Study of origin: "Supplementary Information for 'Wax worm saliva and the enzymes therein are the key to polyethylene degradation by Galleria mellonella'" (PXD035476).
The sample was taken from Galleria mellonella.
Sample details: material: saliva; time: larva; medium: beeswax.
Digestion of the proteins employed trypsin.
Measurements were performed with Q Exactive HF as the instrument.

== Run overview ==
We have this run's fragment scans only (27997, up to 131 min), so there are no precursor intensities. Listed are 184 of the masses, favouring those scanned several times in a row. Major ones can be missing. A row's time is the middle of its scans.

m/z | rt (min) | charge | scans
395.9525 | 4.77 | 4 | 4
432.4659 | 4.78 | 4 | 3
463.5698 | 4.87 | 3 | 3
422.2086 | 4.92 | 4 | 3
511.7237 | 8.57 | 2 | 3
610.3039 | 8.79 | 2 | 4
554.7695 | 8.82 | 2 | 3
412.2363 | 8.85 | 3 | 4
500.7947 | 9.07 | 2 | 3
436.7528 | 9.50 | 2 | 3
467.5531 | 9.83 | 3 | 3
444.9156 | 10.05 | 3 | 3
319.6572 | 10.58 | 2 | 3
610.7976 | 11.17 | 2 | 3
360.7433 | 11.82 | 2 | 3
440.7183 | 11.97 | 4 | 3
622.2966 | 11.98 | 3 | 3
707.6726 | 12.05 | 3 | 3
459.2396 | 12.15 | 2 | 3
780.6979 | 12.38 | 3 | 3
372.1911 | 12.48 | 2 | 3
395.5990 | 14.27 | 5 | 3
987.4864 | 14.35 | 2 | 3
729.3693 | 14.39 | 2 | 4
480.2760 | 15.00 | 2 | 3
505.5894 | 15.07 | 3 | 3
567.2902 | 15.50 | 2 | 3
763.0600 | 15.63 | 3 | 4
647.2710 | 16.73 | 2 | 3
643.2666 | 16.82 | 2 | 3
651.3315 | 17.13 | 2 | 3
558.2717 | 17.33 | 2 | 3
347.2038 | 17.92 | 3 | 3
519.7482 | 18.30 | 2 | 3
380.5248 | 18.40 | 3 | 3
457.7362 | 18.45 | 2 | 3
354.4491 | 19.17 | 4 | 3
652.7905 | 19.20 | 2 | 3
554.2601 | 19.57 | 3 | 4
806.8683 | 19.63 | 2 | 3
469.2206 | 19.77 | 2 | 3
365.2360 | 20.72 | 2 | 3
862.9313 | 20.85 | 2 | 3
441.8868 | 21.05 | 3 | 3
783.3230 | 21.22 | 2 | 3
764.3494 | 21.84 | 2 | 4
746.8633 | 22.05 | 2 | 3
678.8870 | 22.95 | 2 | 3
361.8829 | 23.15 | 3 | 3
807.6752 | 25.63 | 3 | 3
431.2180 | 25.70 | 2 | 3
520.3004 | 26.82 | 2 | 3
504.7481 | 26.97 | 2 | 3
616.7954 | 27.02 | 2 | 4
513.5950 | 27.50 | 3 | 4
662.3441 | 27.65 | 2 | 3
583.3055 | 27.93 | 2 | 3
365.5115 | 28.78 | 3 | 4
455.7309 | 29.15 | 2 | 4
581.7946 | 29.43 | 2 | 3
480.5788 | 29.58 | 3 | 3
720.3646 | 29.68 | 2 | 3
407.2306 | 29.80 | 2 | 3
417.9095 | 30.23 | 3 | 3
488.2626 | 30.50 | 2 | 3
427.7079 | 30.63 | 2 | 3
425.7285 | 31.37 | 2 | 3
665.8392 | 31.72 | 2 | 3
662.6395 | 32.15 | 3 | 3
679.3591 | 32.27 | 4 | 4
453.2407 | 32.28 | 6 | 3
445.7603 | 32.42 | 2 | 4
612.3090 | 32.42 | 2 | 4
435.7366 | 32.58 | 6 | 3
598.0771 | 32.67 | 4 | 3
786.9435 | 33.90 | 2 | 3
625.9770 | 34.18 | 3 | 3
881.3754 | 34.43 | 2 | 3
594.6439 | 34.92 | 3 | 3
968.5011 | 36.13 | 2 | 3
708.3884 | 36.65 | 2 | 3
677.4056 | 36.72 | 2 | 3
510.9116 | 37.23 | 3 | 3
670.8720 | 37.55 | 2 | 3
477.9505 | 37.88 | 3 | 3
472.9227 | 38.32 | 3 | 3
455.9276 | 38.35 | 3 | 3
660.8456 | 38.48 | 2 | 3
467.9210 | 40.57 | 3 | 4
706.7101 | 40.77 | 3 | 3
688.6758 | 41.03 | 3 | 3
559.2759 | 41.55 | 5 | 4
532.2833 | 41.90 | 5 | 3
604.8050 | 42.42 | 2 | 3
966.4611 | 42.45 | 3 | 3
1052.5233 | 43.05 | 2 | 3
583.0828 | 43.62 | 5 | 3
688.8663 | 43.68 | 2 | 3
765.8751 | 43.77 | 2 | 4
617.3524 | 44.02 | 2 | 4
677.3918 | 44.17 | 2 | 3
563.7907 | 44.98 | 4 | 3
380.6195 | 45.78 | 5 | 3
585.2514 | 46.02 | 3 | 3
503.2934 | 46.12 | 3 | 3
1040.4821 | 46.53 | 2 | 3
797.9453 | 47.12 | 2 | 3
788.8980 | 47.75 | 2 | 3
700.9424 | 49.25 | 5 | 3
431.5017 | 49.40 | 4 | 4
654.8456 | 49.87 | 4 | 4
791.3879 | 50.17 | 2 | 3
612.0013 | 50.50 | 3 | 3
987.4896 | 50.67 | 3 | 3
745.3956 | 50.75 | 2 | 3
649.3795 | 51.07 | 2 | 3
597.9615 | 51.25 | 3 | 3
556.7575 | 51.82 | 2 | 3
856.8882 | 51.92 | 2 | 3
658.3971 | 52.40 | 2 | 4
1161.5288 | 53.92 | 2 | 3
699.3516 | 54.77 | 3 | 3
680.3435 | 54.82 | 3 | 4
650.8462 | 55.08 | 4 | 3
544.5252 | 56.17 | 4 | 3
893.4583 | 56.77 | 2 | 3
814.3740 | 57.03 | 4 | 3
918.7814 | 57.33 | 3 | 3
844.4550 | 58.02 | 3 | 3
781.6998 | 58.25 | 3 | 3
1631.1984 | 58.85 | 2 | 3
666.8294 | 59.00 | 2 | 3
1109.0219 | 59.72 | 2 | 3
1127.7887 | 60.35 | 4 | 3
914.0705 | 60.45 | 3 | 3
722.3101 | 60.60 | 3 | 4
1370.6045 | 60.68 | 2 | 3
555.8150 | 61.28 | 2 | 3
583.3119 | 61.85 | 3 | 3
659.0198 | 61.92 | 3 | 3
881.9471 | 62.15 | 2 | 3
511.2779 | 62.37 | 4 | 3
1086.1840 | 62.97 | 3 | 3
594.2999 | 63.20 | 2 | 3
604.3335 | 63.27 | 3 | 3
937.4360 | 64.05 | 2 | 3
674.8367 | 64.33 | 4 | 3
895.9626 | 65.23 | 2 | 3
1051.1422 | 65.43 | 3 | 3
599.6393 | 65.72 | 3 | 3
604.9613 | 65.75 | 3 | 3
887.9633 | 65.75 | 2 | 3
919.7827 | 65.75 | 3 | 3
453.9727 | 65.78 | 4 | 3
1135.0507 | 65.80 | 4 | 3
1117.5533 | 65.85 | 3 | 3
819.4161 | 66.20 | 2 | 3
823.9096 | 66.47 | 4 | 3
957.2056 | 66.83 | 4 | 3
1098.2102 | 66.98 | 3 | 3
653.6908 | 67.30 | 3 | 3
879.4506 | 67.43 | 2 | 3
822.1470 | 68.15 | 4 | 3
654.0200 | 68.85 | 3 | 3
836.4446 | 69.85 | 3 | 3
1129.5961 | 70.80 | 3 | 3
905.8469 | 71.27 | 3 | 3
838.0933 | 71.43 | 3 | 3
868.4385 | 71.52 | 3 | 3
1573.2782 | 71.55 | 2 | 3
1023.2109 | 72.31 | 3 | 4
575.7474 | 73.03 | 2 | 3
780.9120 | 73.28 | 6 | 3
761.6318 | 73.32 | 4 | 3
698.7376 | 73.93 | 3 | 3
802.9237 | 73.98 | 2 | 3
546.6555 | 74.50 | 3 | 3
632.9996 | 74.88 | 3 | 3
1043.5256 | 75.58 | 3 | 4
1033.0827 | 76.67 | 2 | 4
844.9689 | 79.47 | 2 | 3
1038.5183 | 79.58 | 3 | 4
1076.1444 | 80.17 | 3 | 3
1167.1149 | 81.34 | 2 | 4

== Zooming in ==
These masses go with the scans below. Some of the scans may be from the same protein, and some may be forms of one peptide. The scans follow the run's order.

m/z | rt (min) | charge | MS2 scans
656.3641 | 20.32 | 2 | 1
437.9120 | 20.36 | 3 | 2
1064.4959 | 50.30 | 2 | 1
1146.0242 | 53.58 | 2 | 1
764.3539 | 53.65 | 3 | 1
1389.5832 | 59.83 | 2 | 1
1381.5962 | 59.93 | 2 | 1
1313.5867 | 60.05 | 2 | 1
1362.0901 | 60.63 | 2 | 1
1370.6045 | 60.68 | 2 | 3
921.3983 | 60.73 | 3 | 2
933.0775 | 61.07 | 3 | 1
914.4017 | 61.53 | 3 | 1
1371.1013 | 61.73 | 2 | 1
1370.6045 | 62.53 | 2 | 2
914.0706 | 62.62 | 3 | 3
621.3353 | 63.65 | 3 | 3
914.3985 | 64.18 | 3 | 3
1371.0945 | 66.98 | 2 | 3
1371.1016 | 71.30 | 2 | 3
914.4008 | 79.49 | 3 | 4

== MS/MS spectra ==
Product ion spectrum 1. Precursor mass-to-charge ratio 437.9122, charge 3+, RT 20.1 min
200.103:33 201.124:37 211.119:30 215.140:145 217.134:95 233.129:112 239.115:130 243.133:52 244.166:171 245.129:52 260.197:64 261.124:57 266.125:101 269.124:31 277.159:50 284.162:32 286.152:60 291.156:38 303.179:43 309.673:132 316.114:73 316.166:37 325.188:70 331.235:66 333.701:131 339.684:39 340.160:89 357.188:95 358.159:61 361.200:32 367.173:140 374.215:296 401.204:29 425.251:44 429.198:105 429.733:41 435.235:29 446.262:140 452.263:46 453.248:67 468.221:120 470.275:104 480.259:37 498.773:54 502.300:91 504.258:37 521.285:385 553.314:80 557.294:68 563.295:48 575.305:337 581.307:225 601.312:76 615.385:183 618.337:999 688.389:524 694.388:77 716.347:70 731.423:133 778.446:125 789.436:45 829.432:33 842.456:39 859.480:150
Top candidate: LTTHQIPFAQR
Estimated probability: 99%
Protein: Arylphorin-like (LOC113516215, A0ABM3N0F0)
Assignments: 303.179 y2; 374.215 y3; 521.285 y4; 618.337 y5; 309.673 y5++; 731.423 y6; 859.480 y7; 498.773 y8++; 215.140 b2; 453.248 b4; 581.307 b5; 291.156 b5++; 694.388 b6; 286.152 y2-NH3; 357.188 y3-NH3; 504.258 y4-NH3; 601.312 y5-NH3; 842.456 y7-NH3; 435.235 b4-H2O; 563.295 b5-H2O; 425.251 a4; 553.314 a5; 200.103 internal AQ; 211.119 internal TH-CO; 217.134 internal PF-CO; 239.115 internal TH; 245.129 internal PF; 266.125 internal HQ; 316.166 internal PFA; 340.160 internal TTH; 367.173 internal THQ; 468.221 internal TTHQ; 480.259 internal THQI

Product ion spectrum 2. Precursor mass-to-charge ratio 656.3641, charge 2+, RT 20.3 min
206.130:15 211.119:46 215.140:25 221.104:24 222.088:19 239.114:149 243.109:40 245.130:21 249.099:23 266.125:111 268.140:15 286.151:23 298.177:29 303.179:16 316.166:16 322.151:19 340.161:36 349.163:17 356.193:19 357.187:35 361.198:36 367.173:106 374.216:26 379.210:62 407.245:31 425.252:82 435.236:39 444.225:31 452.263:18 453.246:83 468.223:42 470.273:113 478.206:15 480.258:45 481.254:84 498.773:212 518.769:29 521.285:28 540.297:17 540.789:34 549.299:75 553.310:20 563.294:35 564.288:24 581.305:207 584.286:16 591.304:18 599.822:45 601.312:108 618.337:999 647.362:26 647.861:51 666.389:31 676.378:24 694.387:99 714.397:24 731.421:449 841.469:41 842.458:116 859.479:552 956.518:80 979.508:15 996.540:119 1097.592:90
Same neutral mass as scan 1, in a different charge state and at about the same time. The peaks in common include scan 1's b6, y2, y3, y4, y5, y6, y7 and y8++.
Top candidate: LTTHQIPFAQR
Estimated probability: 99%
Protein: Arylphorin-like (LOC113516215, A0ABM3N0F0)
Assignments: 303.179 y2; 374.216 y3; 521.285 y4; 618.337 y5; 731.421 y6; 859.479 y7; 996.540 y8; 498.773 y8++; 1097.592 y9; 549.299 y9++; 599.822 y10++; 215.140 b2; 453.246 b4; 581.305 b5; 694.387 b6; 286.151 y2-NH3; 357.187 y3-NH3; 601.312 y5-NH3; 714.397 y6-NH3; 842.458 y7-NH3; 979.508 y8-NH3; 540.297 y9-H2O++; 540.789 y9-NH3++; 591.304 y10-NH3++; 298.177 b3-H2O; 435.236 b4-H2O; 563.294 b5-H2O; 676.378 b6-H2O; 425.252 a4; 553.310 a5; 647.362 prec-H2O++; 211.119 internal TH-CO; 221.104 internal TH-H2O; 239.114 internal TH; 245.130 internal PF; 266.125 internal HQ; 316.166 internal PFA; 322.151 internal TTH-H2O; 340.161 internal TTH; 349.163 internal THQ-H2O; 367.173 internal THQ; 379.210 internal HQI; 444.225 internal PFAQ; 468.223 internal TTHQ; 480.258 internal THQI

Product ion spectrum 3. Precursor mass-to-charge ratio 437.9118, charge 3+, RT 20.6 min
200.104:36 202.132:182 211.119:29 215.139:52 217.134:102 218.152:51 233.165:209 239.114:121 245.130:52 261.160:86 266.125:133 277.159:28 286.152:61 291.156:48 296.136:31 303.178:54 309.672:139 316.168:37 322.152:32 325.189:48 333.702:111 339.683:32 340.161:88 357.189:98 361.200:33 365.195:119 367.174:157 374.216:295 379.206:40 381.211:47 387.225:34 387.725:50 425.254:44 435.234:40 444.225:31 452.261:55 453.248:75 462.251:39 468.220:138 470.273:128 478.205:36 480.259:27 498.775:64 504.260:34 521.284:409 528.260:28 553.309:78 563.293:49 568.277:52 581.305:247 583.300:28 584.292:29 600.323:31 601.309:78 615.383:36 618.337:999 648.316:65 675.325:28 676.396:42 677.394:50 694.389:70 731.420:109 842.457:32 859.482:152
The same neutral mass as scan 2, at another charge and at about the same time. Recurring here: scan 2's b6, y2, y3, y4, y5, y6, y7 and y8++.
Top candidate: LTTHQIPFAQR
Estimated probability: 99%
Protein: Arylphorin-like (LOC113516215, A0ABM3N0F0)
Assignments: 303.178 y2; 374.216 y3; 521.284 y4; 618.337 y5; 309.672 y5++; 731.420 y6; 859.482 y7; 498.775 y8++; 215.139 b2; 453.248 b4; 581.305 b5; 291.156 b5++; 694.389 b6; 286.152 y2-NH3; 357.189 y3-NH3; 504.260 y4-NH3; 601.309 y5-NH3; 842.457 y7-NH3; 435.234 b4-H2O; 563.293 b5-H2O; 425.254 a4; 553.309 a5; 200.104 internal AQ; 211.119 internal TH-CO; 217.134 internal PF-CO; 239.114 internal TH; 245.130 internal PF; 266.125 internal HQ; 316.168 internal PFA; 322.152 internal TTH-H2O; 340.161 internal TTH; 367.174 internal THQ; 444.225 internal PFAQ; 468.220 internal TTHQ; 480.259 internal THQI

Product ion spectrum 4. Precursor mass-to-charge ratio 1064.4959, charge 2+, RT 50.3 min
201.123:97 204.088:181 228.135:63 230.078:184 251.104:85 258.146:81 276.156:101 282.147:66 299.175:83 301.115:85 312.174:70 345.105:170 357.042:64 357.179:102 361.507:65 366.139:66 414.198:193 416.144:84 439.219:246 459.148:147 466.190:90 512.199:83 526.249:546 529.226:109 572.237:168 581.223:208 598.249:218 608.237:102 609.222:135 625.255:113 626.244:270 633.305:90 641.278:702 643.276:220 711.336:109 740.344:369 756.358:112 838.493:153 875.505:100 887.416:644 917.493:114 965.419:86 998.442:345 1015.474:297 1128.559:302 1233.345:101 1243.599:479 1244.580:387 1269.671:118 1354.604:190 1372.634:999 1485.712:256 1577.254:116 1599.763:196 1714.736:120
Top candidate: LANDDNIEDIQFVDSYEK
Estimated probability: 99%
Protein: Arylphorin-like (LOC113516215, A0ABM3N0F0)
Assignments: 276.156 y2; 439.219 y3; 526.249 y4; 641.278 y5; 740.344 y6; 887.416 y7; 1015.474 y8; 1128.559 y9; 1243.599 y10; 1372.634 y11; 1485.712 y12; 1599.763 y13; 299.175 b3; 414.198 b4; 529.226 b5; 643.276 b6; 756.358 b7; 258.146 y2-H2O; 998.442 y8-NH3; 1354.604 y11-H2O; 282.147 b3-NH3; 512.199 b5-NH3; 625.255 b6-H2O; 626.244 b6-NH3; 228.135 internal NI; 230.078 internal ND; 251.104 internal SY; 301.115 internal AND; 345.105 internal NDD; 357.179 internal NIE; 416.144 internal ANDD; 459.148 internal NDDN

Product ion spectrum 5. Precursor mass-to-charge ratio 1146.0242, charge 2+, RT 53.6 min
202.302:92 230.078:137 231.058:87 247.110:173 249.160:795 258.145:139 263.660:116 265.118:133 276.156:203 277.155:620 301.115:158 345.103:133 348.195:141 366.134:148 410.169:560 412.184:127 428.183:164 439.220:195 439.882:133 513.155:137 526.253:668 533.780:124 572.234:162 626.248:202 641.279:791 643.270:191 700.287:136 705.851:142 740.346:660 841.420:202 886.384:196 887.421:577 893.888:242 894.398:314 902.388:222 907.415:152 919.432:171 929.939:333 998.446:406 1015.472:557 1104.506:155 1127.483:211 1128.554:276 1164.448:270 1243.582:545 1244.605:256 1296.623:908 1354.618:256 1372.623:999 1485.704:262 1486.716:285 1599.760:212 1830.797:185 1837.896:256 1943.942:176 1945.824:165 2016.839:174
Against scan 4, the neutral mass is about 163.06 Da heavier. Shared peaks include that scan's y6, y7, y8, y9, y10, y11, y12 and y13. Shifted by that mass: scan 4's b7 to 919.432 (b8 here).
Top candidate: YLANDDNIEDIQFVDSYEK
Estimated probability: 99%
Protein: Arylphorin-like (LOC113516215, A0ABM3N0F0)
Assignments: 276.156 y2; 439.220 y3; 526.253 y4; 641.279 y5; 740.346 y6; 887.421 y7; 1015.472 y8; 1128.554 y9; 1243.582 y10; 1372.623 y11; 1485.704 y12; 1599.760 y13; 277.155 b2; 348.195 b3; 919.432 b8; 258.145 y2-H2O; 998.446 y8-NH3; 1354.618 y11-H2O; 902.388 b8-NH3; 249.160 a2; 230.078 internal ND; 301.115 internal AND; 345.103 internal NDD; 1486.716 y12 iso1

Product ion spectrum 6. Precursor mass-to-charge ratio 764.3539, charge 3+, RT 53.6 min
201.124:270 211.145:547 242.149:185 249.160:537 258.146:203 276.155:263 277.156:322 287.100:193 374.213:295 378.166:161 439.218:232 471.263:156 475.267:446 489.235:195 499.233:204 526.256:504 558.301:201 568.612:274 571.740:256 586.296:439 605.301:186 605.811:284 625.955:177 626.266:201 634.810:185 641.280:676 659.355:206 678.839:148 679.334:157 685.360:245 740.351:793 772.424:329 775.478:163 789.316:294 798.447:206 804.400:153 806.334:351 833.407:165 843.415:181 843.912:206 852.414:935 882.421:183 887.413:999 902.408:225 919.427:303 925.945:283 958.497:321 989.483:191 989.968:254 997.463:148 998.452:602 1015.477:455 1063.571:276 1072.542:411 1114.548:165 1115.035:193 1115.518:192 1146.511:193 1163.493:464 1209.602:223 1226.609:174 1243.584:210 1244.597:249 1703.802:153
The same neutral mass as scan 5, in a different charge state and at about the same time. Recurring here: that scan's y2, y3, y4, y5, y6, y7, y8 and y10.
Top candidate: YLANDDNIEDIQFVDSYEK
Estimated probability: 99%
Protein: Arylphorin-like (LOC113516215, A0ABM3N0F0)
Assignments: 276.155 y2; 439.218 y3; 526.256 y4; 641.280 y5; 740.351 y6; 887.413 y7; 1015.477 y8; 1243.584 y10; 277.156 b2; 806.334 b7; 919.427 b8; 1163.493 b10; 258.146 y2-H2O; 997.463 y8-H2O; 998.452 y8-NH3; 499.233 y8-H2O++; 789.316 b7-NH3; 249.160 a2; 1244.597 y10 iso1

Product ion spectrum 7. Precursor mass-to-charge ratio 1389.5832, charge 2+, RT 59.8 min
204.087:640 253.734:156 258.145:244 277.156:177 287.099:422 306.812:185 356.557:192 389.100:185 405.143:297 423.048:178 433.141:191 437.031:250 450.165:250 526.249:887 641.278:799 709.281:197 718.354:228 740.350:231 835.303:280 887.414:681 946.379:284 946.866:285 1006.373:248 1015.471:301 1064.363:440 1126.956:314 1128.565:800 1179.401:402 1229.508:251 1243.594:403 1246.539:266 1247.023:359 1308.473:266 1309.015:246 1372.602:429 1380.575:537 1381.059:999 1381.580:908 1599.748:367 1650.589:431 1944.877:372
Relative to scan 6, this peptide measures about 487.11 Da heavier. Shared peaks include that scan's y4, y5, y6, y7, y8 and y10. Shifted by that mass: scan 6's b10 to 1650.589 (b14 here).
Top candidate: NGDYYLANDDNIEDIQFVDSYEK plus a potassium ion in place of a proton (+37.956 Da), site not determined
Estimated probability: 90%
Protein: Arylphorin-like (LOC113516215, A0ABM3N0F0)
Assignments: 526.249 y4; 641.278 y5; 740.350 y6; 887.414 y7; 1015.471 y8; 1128.565 y9; 1243.594 y10; 1372.602 y11; 1599.748 y13; 1246.539 y20++; 287.099 b3; 450.165 b4; 1064.363 b9; 1179.401 b10; 1650.589 b14; 258.145 y2-H2O; 433.141 b4-NH3; 709.281 b6-NH3; 1380.575 prec-H2O++; 1381.059 prec-NH3++; 277.156 internal YL

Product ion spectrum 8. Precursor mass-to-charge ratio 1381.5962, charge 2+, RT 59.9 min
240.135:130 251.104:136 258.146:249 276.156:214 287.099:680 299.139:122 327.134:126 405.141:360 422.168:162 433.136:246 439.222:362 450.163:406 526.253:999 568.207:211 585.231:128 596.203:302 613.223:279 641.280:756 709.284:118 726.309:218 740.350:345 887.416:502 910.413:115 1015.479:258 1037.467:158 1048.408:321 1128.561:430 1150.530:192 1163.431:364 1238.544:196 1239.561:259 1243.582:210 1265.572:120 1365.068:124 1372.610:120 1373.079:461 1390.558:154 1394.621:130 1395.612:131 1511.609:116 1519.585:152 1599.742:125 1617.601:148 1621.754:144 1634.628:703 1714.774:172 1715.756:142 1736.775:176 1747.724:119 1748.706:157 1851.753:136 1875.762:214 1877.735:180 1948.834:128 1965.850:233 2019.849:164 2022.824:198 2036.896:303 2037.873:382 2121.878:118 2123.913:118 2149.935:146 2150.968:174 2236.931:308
Relative to scan 7, the neutral mass is about 15.97 Da lighter. Shared peaks include scan 7's y5, y6, y7, y8, y9, y10, y11 and y13. Shifted by that mass, divided by the ion's charge: scan 7's b9 to 1048.408, b10 to 1163.431, b14 to 1634.628, y20++ to 1238.544.
Top candidate: NGDYYLANDDNIEDIQFVDSYEK, carrying a sodium ion in place of a proton (+21.982 Da) at an undetermined site
Estimated probability: 90%
Protein: Arylphorin-like (LOC113516215, A0ABM3N0F0)
Assignments: 276.156 y2; 439.222 y3; 526.253 y4; 641.280 y5; 740.350 y6; 887.416 y7; 1015.479 y8; 1128.561 y9; 1243.582 y10; 1372.610 y11; 1599.742 y13; 1714.774 y14; 1851.753 y15; 1965.850 y16; 2036.896 y17; 2149.935 y18; 1238.544 y20++; 287.099 b3; 450.163 b4; 613.223 b5; 726.309 b6; 1048.408 b9; 1163.431 b10; 1390.558 b12; 1519.585 b13; 1634.628 b14; 1747.724 b15; 1875.762 b16; 2022.824 b17; 2121.878 b18; 2236.931 b19; 258.146 y2-H2O; 1948.834 y16-NH3; 2019.849 y17-NH3; 433.136 b4-NH3; 596.203 b5-NH3; 709.284 b6-NH3; 1617.601 b14-NH3; 422.168 a4; 585.231 a5; 1373.079 prec-NH3++; 251.104 internal SY; 299.139 internal YY-CO; 327.134 internal YY

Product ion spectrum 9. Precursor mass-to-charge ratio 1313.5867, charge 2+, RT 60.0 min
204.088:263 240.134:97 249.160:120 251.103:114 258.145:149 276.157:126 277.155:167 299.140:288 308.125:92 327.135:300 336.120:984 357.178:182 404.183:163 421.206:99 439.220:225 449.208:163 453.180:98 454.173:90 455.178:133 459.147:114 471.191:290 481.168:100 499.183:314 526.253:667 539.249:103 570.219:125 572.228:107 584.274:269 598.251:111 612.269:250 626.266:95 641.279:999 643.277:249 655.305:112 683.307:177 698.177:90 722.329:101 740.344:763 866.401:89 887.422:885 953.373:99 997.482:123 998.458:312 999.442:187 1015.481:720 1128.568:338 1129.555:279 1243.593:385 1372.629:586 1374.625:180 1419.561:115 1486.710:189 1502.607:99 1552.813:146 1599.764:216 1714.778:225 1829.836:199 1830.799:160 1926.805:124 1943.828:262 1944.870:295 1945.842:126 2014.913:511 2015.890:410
Compared with scan 6, the neutral mass is about 335.12 Da heavier. The peaks in common include scan 6's y2, y3, y4, y5, y6, y7, y8 and y10. Moved by the same mass: scan 6's b2 to 612.269 (b5 here).
Top candidate: GDYYLANDDNIEDIQFVDSYEK
Estimated probability: 99%
Protein: Arylphorin-like (LOC113516215, A0ABM3N0F0)
Assignments: 276.157 y2; 439.220 y3; 526.253 y4; 641.279 y5; 740.344 y6; 887.422 y7; 1015.481 y8; 1128.568 y9; 1243.593 y10; 1372.629 y11; 1599.764 y13; 1714.778 y14; 1829.836 y15; 1943.828 y16; 2014.913 y17; 336.120 b3; 499.183 b4; 612.269 b5; 683.307 b6; 258.145 y2-H2O; 421.206 y3-H2O; 722.329 y6-H2O; 997.482 y8-H2O; 998.458 y8-NH3; 1926.805 y16-NH3; 999.442 y17-NH3++; 481.168 b4-H2O; 308.125 a3; 471.191 a4; 584.274 a5; 249.160 internal YL-CO; 251.103 internal SY; 277.155 internal YL; 299.140 internal YY-CO; 327.135 internal YY; 357.178 internal NIE; 449.208 internal FVDS; 459.147 internal NDDN

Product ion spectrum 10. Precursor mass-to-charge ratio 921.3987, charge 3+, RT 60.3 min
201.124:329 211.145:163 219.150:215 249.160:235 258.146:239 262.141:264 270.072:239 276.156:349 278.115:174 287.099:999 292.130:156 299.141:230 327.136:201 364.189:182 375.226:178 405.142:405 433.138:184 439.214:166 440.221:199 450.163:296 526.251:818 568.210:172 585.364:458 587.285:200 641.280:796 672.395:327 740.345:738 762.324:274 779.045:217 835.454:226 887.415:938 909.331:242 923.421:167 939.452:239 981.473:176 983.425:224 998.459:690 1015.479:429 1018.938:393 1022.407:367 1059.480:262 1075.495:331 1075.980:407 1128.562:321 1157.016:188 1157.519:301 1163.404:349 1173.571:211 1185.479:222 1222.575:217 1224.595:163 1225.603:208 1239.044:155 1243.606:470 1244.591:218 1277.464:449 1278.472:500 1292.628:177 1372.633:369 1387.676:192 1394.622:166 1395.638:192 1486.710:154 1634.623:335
Same neutral mass as scan 8, in a different charge state and at about the same time. Recurring here: scan 8's y4, y5, y6, y7, y8, y9, y10 and y11.
Top candidate: NGDYYLANDDNIEDIQFVDSYEK with a sodium ion in place of a proton (+21.982 Da) (unlocalised)
Estimated probability: 90%
Protein: Arylphorin-like (LOC113516215, A0ABM3N0F0)
Assignments: 276.156 y2; 439.214 y3; 526.251 y4; 641.280 y5; 740.345 y6; 887.415 y7; 1015.479 y8; 1128.562 y9; 1243.606 y10; 1372.633 y11; 983.425 y16++; 1018.938 y17++; 1075.495 y18++; 1157.016 y19++; 287.099 b3; 450.163 b4; 1277.464 b11; 1634.623 b14; 258.146 y2-H2O; 998.459 y8-NH3; 270.072 b3-NH3; 433.138 b4-NH3; 299.141 internal YY-CO; 327.136 internal YY; 440.221 internal YYL; 1157.519 y19++ iso1; 1278.472 b11 iso1

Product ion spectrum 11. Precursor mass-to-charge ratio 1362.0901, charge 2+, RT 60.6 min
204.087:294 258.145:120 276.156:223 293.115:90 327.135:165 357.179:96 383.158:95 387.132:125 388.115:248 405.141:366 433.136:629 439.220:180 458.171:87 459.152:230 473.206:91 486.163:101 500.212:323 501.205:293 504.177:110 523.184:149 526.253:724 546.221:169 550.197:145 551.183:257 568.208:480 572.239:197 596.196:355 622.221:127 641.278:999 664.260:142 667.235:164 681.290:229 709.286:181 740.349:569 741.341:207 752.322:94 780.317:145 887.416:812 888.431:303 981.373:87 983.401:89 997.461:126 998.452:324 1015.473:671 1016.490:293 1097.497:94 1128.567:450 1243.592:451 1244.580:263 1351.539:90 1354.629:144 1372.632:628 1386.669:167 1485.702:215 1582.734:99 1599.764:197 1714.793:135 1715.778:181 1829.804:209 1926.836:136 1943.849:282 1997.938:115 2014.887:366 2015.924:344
Relative to scan 10, this peptide measures about 39.01 Da lighter. The peaks in common include that scan's y4, y5, y6, y7, y8, y9, y10 and y11.
Top candidate: N(-nh3)GDYYLANDDNIEDIQFVDSYEK
Estimated probability: 70%
Close rivals: something unlisted, 30%
Protein: Arylphorin-like (LOC113516215, A0ABM3N0F0), if the peptide is right
Assignments: 276.156 y2; 439.220 y3; 526.253 y4; 641.278 y5; 740.349 y6; 887.416 y7; 1015.473 y8; 1128.567 y9; 1243.592 y10; 1372.632 y11; 1485.702 y12; 1599.764 y13; 1714.793 y14; 1829.804 y15; 1943.849 y16; 2014.887 y17; 433.136 b4; 596.196 b5; 709.286 b6; 780.317 b7; 1351.539 b12; 258.145 y2-H2O; 997.461 y8-H2O; 998.452 y8-NH3; 1354.629 y11-H2O; 1582.734 y13-NH3; 1926.836 y16-NH3; 405.141 a4; 568.208 a5; 681.290 a6; 752.322 a7; 293.115 internal YE; 327.135 internal YY; 357.179 internal NIE

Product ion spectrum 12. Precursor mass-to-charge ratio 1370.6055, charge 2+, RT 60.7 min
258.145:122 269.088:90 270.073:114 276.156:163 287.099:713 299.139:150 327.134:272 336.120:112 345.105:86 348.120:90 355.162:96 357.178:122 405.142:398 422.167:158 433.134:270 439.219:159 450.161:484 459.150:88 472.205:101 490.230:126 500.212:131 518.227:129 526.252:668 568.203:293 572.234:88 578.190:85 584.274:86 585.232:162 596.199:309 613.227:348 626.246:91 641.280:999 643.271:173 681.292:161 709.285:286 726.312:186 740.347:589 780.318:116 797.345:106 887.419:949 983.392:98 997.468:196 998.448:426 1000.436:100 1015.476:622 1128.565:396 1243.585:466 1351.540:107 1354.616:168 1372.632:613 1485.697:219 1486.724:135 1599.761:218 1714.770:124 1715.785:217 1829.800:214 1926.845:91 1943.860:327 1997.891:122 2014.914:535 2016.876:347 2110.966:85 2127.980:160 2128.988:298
Relative to scan 10, the neutral mass is about 21.98 Da lighter. The peaks in common include that scan's y4, y5, y6, y7, y8, y9, y10 and y11.
Top candidate: NGDYYLANDDNIEDIQFVDSYEK
Estimated probability: 99%
Protein: Arylphorin-like (LOC113516215, A0ABM3N0F0)
Assignments: 276.156 y2; 439.219 y3; 526.252 y4; 641.280 y5; 740.347 y6; 887.419 y7; 1015.476 y8; 1128.565 y9; 1243.585 y10; 1372.632 y11; 1485.697 y12; 1599.761 y13; 1714.770 y14; 1829.800 y15; 1943.860 y16; 2014.914 y17; 2127.980 y18; 287.099 b3; 450.161 b4; 613.227 b5; 726.312 b6; 797.345 b7; 258.145 y2-H2O; 997.468 y8-H2O; 998.448 y8-NH3; 1354.616 y11-H2O; 1926.845 y16-NH3; 1997.891 y17-NH3; 2110.966 y18-NH3; 269.088 b3-H2O; 270.073 b3-NH3; 433.134 b4-NH3; 596.199 b5-NH3; 709.285 b6-NH3; 780.318 b7-NH3; 1351.540 b12-NH3; 422.167 a4; 585.232 a5; 299.139 internal YY-CO; 327.134 internal YY; 336.120 internal GDY; 345.105 internal NDD; 357.178 internal NIE; 459.150 internal NDDN; 472.205 internal DNIE; 490.230 internal QFVD; 1715.785 y14 iso1; 2128.988 y18 iso1

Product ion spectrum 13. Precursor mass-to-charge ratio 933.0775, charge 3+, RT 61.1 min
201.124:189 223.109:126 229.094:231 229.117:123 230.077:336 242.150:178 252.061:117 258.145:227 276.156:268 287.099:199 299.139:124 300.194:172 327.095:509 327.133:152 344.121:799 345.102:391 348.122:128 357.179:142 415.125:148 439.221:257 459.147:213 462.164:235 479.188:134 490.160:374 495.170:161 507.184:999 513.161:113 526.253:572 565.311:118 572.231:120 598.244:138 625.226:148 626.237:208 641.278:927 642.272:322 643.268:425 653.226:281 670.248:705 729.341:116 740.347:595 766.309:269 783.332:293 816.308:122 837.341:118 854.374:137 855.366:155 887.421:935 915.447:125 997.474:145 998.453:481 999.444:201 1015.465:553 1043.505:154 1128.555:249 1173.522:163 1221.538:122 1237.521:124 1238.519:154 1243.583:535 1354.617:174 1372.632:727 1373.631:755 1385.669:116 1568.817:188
Top candidate: NGD(cam)YYLANDDNIEDIQFVDSYEK
Estimated probability: 30%
Close rivals: (cam)-NGDYYLANDDNIEDIQFVDSYEK, 25%; something unlisted, 45%
Protein: Arylphorin-like (LOC113516215, A0ABM3N0F0), if the peptide is right
Assignments, taking the likeliest candidate: 276.156 y2; 439.221 y3; 526.253 y4; 641.278 y5; 740.347 y6; 887.421 y7; 1015.465 y8; 1128.555 y9; 1243.583 y10; 1372.632 y11; 344.121 b3; 507.184 b4; 670.248 b5; 783.332 b6; 854.374 b7; 258.145 y2-H2O; 997.474 y8-H2O; 998.453 y8-NH3; 1354.617 y11-H2O; 999.444 y17-NH3++; 327.095 b3-NH3; 490.160 b4-NH3; 653.226 b5-NH3; 766.309 b6-NH3; 837.341 b7-NH3; 479.188 a4; 201.124 internal DI-CO; 229.117 internal DI; 230.077 internal GD(cam); 242.150 internal IQ; 299.139 internal YY-CO; 327.133 internal YY; 345.102 internal NDD; 357.179 internal NIE; 459.147 internal NDDN; 495.170 internal DSYE; 1373.631 y11 iso1

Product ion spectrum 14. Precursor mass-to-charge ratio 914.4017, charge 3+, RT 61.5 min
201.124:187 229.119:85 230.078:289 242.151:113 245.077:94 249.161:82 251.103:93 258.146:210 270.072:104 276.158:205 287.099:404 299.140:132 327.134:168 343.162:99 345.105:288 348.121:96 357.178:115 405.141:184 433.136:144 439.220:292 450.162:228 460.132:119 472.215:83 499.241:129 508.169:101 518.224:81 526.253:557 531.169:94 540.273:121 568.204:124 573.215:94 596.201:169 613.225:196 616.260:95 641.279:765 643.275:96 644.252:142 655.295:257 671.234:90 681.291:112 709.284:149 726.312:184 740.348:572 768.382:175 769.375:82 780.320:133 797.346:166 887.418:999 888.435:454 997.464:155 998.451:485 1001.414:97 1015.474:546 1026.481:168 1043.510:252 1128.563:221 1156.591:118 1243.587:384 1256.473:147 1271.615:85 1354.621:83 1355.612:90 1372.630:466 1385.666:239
Top candidate: NGDYYLANDDN(deam)IEDIQFVDSYEK
Estimated probability: 50%
Close rivals: NGDYYLAN(deam)DDNIEDIQFVDSYEK, 40%; NGDYYLANDDNIEDIQFVDSYEK via the M+1 peak, 5%
Protein: Arylphorin-like (LOC113516215, A0ABM3N0F0)
Assignments, taking the likeliest candidate: 276.158 y2; 439.220 y3; 526.253 y4; 641.279 y5; 740.348 y6; 887.418 y7; 1015.474 y8; 1128.563 y9; 1243.587 y10; 1372.630 y11; 287.099 b3; 450.162 b4; 613.225 b5; 726.312 b6; 797.346 b7; 1256.473 b11; 258.146 y2-H2O; 997.464 y8-H2O; 998.451 y8-NH3; 499.241 y8-H2O++; 1354.621 y11-H2O; 1355.612 y11-NH3; 270.072 b3-NH3; 433.136 b4-NH3; 596.201 b5-NH3; 709.284 b6-NH3; 780.320 b7-NH3; 201.124 internal N(deam)I-CO; 229.119 internal N(deam)I; 230.078 internal ND; 242.151 internal IQ; 245.077 internal ED; 251.103 internal SY; 299.140 internal YY-CO; 327.134 internal YY; 345.105 internal NDD; 357.178 internal DIQ; 460.132 internal NDDN(deam)

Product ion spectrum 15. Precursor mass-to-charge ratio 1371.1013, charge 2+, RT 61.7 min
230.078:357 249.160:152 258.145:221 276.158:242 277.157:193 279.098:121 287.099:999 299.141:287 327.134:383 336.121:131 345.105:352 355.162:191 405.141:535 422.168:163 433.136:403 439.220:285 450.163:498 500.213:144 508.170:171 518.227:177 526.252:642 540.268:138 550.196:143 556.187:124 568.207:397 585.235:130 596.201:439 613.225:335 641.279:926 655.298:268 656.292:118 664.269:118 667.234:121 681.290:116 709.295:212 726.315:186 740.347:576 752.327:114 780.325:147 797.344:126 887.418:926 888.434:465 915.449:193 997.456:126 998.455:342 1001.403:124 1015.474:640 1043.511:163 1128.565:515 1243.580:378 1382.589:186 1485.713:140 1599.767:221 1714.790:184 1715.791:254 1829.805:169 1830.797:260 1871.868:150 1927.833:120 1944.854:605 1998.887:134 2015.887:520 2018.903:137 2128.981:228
Compared with scan 12, the neutral mass is about 0.99 Da heavier. Recurring here: scan 12's y7, y8, y9, y10, y12, y13, y14 and y15. Shifted by that mass: that scan's y16 to 1944.854, y17 to 2015.887, y18 to 2128.981.
Top candidate: NGDYYLAN(deam)DDNIEDIQFVDSYEK
Estimated probability: 65%
Close rivals: NGDYYLANDDN(deam)IEDIQFVDSYEK, 25%
Protein: Arylphorin-like (LOC113516215, A0ABM3N0F0)
Assignments, taking the likeliest candidate: 276.158 y2; 439.220 y3; 526.252 y4; 641.279 y5; 740.347 y6; 887.418 y7; 1015.474 y8; 1128.565 y9; 1243.580 y10; 1485.713 y12; 1599.767 y13; 1714.790 y14; 1829.805 y15; 1944.854 y16; 2015.887 y17; 2128.981 y18; 287.099 b3; 450.163 b4; 613.225 b5; 726.315 b6; 797.344 b7; 258.145 y2-H2O; 997.456 y8-H2O; 998.455 y8-NH3; 1927.833 y16-NH3; 433.136 b4-NH3; 596.201 b5-NH3; 709.295 b6-NH3; 780.325 b7-NH3; 422.168 a4; 585.235 a5; 230.078 internal DN; 249.160 internal YL-CO; 277.157 internal YL; 279.098 internal DY; 299.141 internal YY-CO; 327.134 internal YY; 336.121 internal GDY; 345.105 internal DDN; 1715.791 y14 iso1; 1830.797 y15 iso1

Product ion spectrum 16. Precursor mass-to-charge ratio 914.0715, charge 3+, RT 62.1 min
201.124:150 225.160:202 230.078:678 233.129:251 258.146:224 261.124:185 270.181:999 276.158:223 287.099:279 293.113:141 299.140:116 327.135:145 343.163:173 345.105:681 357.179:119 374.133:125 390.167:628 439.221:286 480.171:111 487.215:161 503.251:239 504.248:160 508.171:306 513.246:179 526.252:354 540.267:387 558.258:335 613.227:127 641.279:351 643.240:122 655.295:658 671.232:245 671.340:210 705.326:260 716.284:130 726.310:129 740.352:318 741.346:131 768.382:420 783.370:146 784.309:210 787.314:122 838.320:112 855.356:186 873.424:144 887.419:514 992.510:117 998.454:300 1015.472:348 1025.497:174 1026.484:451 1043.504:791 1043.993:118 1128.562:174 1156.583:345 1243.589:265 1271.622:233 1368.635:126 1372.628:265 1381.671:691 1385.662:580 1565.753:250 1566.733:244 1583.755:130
Same neutral mass as scan 12, in a different charge state. Shared peaks include that scan's y4, y5, y6, y7, y8, y9, y10 and y11.
Top candidate: NGDYYLANDDNIEDIQFVDSYEK
Estimated probability: 99%
Protein: Arylphorin-like (LOC113516215, A0ABM3N0F0)
Assignments: 276.158 y2; 439.221 y3; 526.252 y4; 641.279 y5; 740.352 y6; 887.419 y7; 1015.472 y8; 1128.562 y9; 1243.589 y10; 1372.628 y11; 287.099 b3; 613.227 b5; 726.310 b6; 258.146 y2-H2O; 998.454 y8-NH3; 343.163 internal DNI; 345.105 internal NDD; 357.179 internal NIE; 504.248 internal DIQF

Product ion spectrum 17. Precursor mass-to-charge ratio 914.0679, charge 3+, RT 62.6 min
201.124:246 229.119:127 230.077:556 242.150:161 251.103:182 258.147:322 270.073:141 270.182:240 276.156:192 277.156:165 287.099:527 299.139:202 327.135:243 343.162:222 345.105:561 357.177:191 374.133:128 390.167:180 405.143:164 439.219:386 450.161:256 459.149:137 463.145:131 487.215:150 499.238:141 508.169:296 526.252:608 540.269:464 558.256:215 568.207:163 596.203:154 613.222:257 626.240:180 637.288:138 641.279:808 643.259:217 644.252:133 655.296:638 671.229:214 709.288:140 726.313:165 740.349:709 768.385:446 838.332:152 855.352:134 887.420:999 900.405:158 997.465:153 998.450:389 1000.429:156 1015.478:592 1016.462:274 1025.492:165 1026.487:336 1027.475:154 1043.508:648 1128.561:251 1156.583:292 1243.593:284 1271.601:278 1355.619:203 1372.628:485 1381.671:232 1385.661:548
Same precursor as scan 16. Recurring here: that scan's y4, y5, y6, y7, y8, y9, y10 and y11.
Top candidate: NGDYYLANDDNIEDIQFVDSYEK
Estimated probability: 99%
Protein: Arylphorin-like (LOC113516215, A0ABM3N0F0)
Assignments: 276.156 y2; 439.219 y3; 526.252 y4; 641.279 y5; 740.349 y6; 887.420 y7; 1015.478 y8; 1128.561 y9; 1243.593 y10; 1372.628 y11; 287.099 b3; 450.161 b4; 613.222 b5; 726.313 b6; 258.147 y2-H2O; 997.465 y8-H2O; 998.450 y8-NH3; 499.238 y8-H2O++; 1355.619 y11-NH3; 270.073 b3-NH3; 596.203 b5-NH3; 709.288 b6-NH3; 201.124 internal DI-CO; 229.119 internal DI; 230.077 internal ND; 242.150 internal IQ; 251.103 internal SY; 277.156 internal YL; 299.139 internal YY-CO; 327.135 internal YY; 343.162 internal DNI; 345.105 internal NDD; 357.177 internal NIE; 459.149 internal NDDN

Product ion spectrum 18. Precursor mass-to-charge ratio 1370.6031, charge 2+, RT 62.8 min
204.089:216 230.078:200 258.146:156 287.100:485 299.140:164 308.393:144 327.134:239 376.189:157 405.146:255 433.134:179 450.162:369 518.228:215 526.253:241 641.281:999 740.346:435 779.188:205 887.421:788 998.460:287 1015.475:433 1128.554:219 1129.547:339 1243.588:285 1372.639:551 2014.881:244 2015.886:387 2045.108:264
Same neutral mass as scan 16, in a different charge state. Recurring here: that scan's y4, y5, y6, y7, y8, y9, y10 and y11.
Top candidate: NGDYYLANDDNIEDIQFVDSYEK
Estimated probability: 99%
Protein: Arylphorin-like (LOC113516215, A0ABM3N0F0)
Assignments: 526.253 y4; 641.281 y5; 740.346 y6; 887.421 y7; 1015.475 y8; 1128.554 y9; 1243.588 y10; 1372.639 y11; 2014.881 y17; 287.100 b3; 450.162 b4; 258.146 y2-H2O; 998.460 y8-NH3; 433.134 b4-NH3; 230.078 internal ND; 299.140 internal YY-CO; 327.134 internal YY; 2015.886 y17 iso1

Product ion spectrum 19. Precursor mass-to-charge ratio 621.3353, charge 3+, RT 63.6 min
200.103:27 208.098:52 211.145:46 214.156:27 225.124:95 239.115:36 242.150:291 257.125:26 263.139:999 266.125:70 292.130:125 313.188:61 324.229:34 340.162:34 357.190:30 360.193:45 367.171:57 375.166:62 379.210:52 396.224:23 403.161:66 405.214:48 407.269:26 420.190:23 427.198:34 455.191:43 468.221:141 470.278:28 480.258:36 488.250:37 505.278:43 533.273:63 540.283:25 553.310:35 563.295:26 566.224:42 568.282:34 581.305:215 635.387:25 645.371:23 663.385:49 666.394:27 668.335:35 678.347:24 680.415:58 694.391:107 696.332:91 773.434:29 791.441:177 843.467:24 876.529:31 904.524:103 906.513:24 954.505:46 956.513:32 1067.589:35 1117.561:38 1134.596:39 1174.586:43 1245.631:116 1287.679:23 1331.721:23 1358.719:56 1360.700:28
Top candidate: LQAGYYPLLTTHQIPF
Estimated probability: 80%
Close rivals: something unlisted, 20%
Protein: Arylphorin-like (LOC113516215, A0ABM3N0F0), if the peptide is right
Assignments: 263.139 y2; 956.513 y8; 242.150 b2; 313.188 b3; 533.273 b5; 696.332 b6; 1358.719 b12; 225.124 b2-NH3; 214.156 a2; 505.278 a5; 257.125 internal QAG; 292.130 internal AGY; 324.229 internal PLL; 340.162 internal TTH; 367.171 internal THQ; 379.210 internal HQI; 420.190 internal QAGY; 455.191 internal AGYY; 468.221 internal TTHQ; 480.258 internal THQI; 663.385 internal PLLTTH

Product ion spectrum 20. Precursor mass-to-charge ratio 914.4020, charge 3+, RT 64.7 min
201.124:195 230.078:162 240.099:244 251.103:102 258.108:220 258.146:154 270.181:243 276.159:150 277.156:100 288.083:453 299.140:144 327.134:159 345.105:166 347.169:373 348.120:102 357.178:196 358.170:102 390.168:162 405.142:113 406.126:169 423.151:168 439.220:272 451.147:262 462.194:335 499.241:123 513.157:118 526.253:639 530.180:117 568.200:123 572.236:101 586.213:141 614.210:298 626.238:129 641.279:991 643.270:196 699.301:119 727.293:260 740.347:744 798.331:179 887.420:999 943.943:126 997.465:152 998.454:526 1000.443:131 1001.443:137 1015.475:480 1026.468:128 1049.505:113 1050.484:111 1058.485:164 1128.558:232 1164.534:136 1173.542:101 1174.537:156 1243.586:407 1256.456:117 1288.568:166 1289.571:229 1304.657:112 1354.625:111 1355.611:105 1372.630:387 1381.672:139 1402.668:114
Compared with scan 12, the neutral mass is about 0.99 Da heavier. Shared peaks include scan 12's y4, y5, y6, y7, y8, y9, y10 and y11. Shifted by that mass: that scan's b3 to 288.083, b4 to 451.147, b5 to 614.210, b6 to 727.293, b7 to 798.331.
Top candidate: N(deam)GDYYLANDDNIEDIQFVDSYEK
Estimated probability: 95%
Protein: Arylphorin-like (LOC113516215, A0ABM3N0F0)
Assignments: 276.159 y2; 439.220 y3; 526.253 y4; 641.279 y5; 740.347 y6; 887.420 y7; 1015.475 y8; 1128.558 y9; 1243.586 y10; 1372.630 y11; 288.083 b3; 451.147 b4; 614.210 b5; 727.293 b6; 798.331 b7; 258.146 y2-H2O; 997.465 y8-H2O; 998.454 y8-NH3; 499.241 y8-H2O++; 1354.625 y11-H2O; 1355.611 y11-NH3; 423.151 a4; 586.213 a5; 699.301 a6; 230.078 internal ND; 251.103 internal SY; 277.156 internal YL; 299.140 internal YY-CO; 327.134 internal YY; 345.105 internal NDD; 357.178 internal NIE

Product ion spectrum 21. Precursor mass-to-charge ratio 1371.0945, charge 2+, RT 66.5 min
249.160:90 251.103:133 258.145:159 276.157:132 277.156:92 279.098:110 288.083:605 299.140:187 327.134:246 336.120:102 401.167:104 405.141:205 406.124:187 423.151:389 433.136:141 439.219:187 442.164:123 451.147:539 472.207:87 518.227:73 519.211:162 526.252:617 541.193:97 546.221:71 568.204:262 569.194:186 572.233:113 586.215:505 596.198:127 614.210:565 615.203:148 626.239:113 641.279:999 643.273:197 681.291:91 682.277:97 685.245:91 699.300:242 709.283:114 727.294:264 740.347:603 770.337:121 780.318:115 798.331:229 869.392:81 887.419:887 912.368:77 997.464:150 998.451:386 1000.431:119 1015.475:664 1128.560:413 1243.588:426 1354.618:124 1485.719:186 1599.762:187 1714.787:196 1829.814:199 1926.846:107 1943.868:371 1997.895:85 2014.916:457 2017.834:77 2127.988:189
Same neutral mass as scan 20, at another charge, but 2 min later. The peaks in common include that scan's y3, y4, y5, y6, y7, y8, y9 and y10.
Top candidate: N(deam)GDYYLANDDNIEDIQFVDSYEK
Estimated probability: 98%
Protein: Arylphorin-like (LOC113516215, A0ABM3N0F0)
Assignments: 276.157 y2; 439.219 y3; 526.252 y4; 641.279 y5; 740.347 y6; 887.419 y7; 1015.475 y8; 1128.560 y9; 1243.588 y10; 1485.719 y12; 1599.762 y13; 1714.787 y14; 1829.814 y15; 1943.868 y16; 2127.988 y18; 288.083 b3; 451.147 b4; 614.210 b5; 727.294 b6; 798.331 b7; 912.368 b8; 258.145 y2-H2O; 997.464 y8-H2O; 998.451 y8-NH3; 1354.618 y11-H2O; 1926.846 y16-NH3; 433.136 b4-H2O; 596.198 b5-H2O; 709.283 b6-H2O; 780.318 b7-H2O; 423.151 a4; 586.215 a5; 699.300 a6; 770.337 a7; 249.160 internal YL-CO; 251.103 internal SY; 277.156 internal YL; 279.098 internal DY; 299.140 internal YY-CO; 327.134 internal YY; 336.120 internal GDY; 442.164 internal DYY; 472.207 internal DNIE

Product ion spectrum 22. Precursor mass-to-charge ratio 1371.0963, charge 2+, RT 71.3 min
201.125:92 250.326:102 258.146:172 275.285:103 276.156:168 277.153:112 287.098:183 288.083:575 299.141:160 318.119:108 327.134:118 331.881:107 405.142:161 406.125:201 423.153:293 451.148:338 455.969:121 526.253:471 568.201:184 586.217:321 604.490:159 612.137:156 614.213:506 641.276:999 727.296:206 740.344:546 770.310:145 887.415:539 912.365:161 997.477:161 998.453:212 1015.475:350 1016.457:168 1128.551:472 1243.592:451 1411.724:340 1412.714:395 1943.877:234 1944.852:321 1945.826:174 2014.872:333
Same precursor as scan 21, but 5 min later. Shared peaks include scan 21's y4, y5, y6, y7, y8, y9, y10 and y16.
Top candidate: N(deam)GDYYLANDDNIEDIQFVDSYEK
Estimated probability: 98%
Protein: Arylphorin-like (LOC113516215, A0ABM3N0F0)
Assignments: 276.156 y2; 526.253 y4; 641.276 y5; 740.344 y6; 887.415 y7; 1015.475 y8; 1128.551 y9; 1243.592 y10; 1943.877 y16; 2014.872 y17; 288.083 b3; 451.148 b4; 614.213 b5; 727.296 b6; 912.365 b8; 258.146 y2-H2O; 997.477 y8-H2O; 998.453 y8-NH3; 423.153 a4; 586.217 a5; 277.153 internal YL; 299.141 internal YY-CO; 327.134 internal YY

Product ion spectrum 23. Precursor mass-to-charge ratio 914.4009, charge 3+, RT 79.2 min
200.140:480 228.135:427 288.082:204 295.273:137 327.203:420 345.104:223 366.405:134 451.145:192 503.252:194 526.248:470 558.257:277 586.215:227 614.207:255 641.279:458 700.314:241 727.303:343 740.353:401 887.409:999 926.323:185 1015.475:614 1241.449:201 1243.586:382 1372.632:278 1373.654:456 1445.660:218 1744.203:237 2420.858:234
Same neutral mass as scan 22, at another charge, but 8 min later. Recurring here: that scan's b5, b6, y4, y5, y6, y7, y8 and y10.
Top candidate: N(deam)GDYYLANDDNIEDIQFVDSYEK
Estimated probability: 95%
Protein: Arylphorin-like (LOC113516215, A0ABM3N0F0)
Assignments: 526.248 y4; 641.279 y5; 740.353 y6; 887.409 y7; 1015.475 y8; 1243.586 y10; 1372.632 y11; 288.082 b3; 451.145 b4; 614.207 b5; 727.303 b6; 586.215 a5; 200.140 internal NI-CO; 228.135 internal NI; 345.104 internal NDD

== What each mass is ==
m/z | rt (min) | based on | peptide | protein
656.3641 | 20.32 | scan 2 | LTTHQIPFAQR | Arylphorin-like (A0ABM3N0F0)
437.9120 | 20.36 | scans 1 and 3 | LTTHQIPFAQR | Arylphorin-like (A0ABM3N0F0)
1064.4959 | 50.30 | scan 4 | LANDDNIEDIQFVDSYEK | Arylphorin-like (A0ABM3N0F0)
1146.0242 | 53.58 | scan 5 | YLANDDNIEDIQFVDSYEK | Arylphorin-like (A0ABM3N0F0)
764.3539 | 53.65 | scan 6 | YLANDDNIEDIQFVDSYEK | Arylphorin-like (A0ABM3N0F0)
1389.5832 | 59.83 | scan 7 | NGDYYLANDDNIEDIQFVDSYEK plus a potassium ion in place of a proton (+37.956 Da), site not determined | Arylphorin-like (A0ABM3N0F0)
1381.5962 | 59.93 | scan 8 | NGDYYLANDDNIEDIQFVDSYEK plus a sodium ion in place of a proton (+21.982 Da), site not determined | Arylphorin-like (A0ABM3N0F0)
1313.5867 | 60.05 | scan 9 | GDYYLANDDNIEDIQFVDSYEK | Arylphorin-like (A0ABM3N0F0)
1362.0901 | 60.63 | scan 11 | N(-nh3)GDYYLANDDNIEDIQFVDSYEK (uncertain) | Arylphorin-like (A0ABM3N0F0), if the peptide is right
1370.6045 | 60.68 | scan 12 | NGDYYLANDDNIEDIQFVDSYEK | Arylphorin-like (A0ABM3N0F0)
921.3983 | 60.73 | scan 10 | NGDYYLANDDNIEDIQFVDSYEK, carrying a sodium ion in place of a proton (+21.982 Da) at an undetermined site | Arylphorin-like (A0ABM3N0F0)
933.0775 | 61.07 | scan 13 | NGD(cam)YYLANDDNIEDIQFVDSYEK (only a guess) | Arylphorin-like (A0ABM3N0F0), if the peptide is right
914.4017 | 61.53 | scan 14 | NGDYYLANDDN(deam)IEDIQFVDSYEK (modification uncertain) | Arylphorin-like (A0ABM3N0F0)
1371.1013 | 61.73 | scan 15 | NGDYYLAN(deam)DDNIEDIQFVDSYEK (site uncertain) | Arylphorin-like (A0ABM3N0F0)
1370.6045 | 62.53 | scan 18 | NGDYYLANDDNIEDIQFVDSYEK | Arylphorin-like (A0ABM3N0F0)
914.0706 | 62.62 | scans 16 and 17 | NGDYYLANDDNIEDIQFVDSYEK | Arylphorin-like (A0ABM3N0F0)
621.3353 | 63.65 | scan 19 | LQAGYYPLLTTHQIPF (uncertain) | Arylphorin-like (A0ABM3N0F0), if the peptide is right
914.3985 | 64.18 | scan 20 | N(deam)GDYYLANDDNIEDIQFVDSYEK | Arylphorin-like (A0ABM3N0F0)
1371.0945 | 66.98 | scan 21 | N(deam)GDYYLANDDNIEDIQFVDSYEK | Arylphorin-like (A0ABM3N0F0)
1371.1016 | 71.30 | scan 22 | N(deam)GDYYLANDDNIEDIQFVDSYEK | Arylphorin-like (A0ABM3N0F0)
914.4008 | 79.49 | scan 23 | N(deam)GDYYLANDDNIEDIQFVDSYEK | Arylphorin-like (A0ABM3N0F0)

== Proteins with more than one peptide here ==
- Scans 1, 2, 3, 4, 5, 6, 7, 8, 9, 10, 12, 14, 15, 16, 17, 18, 20, 21, 22 and 23: 5 peptides of Arylphorin-like (LOC113516215, A0ABM3N0F0). These scans cover residues 306-339 of its 700 residues. Scans 11, 13 and 19 may belong here too.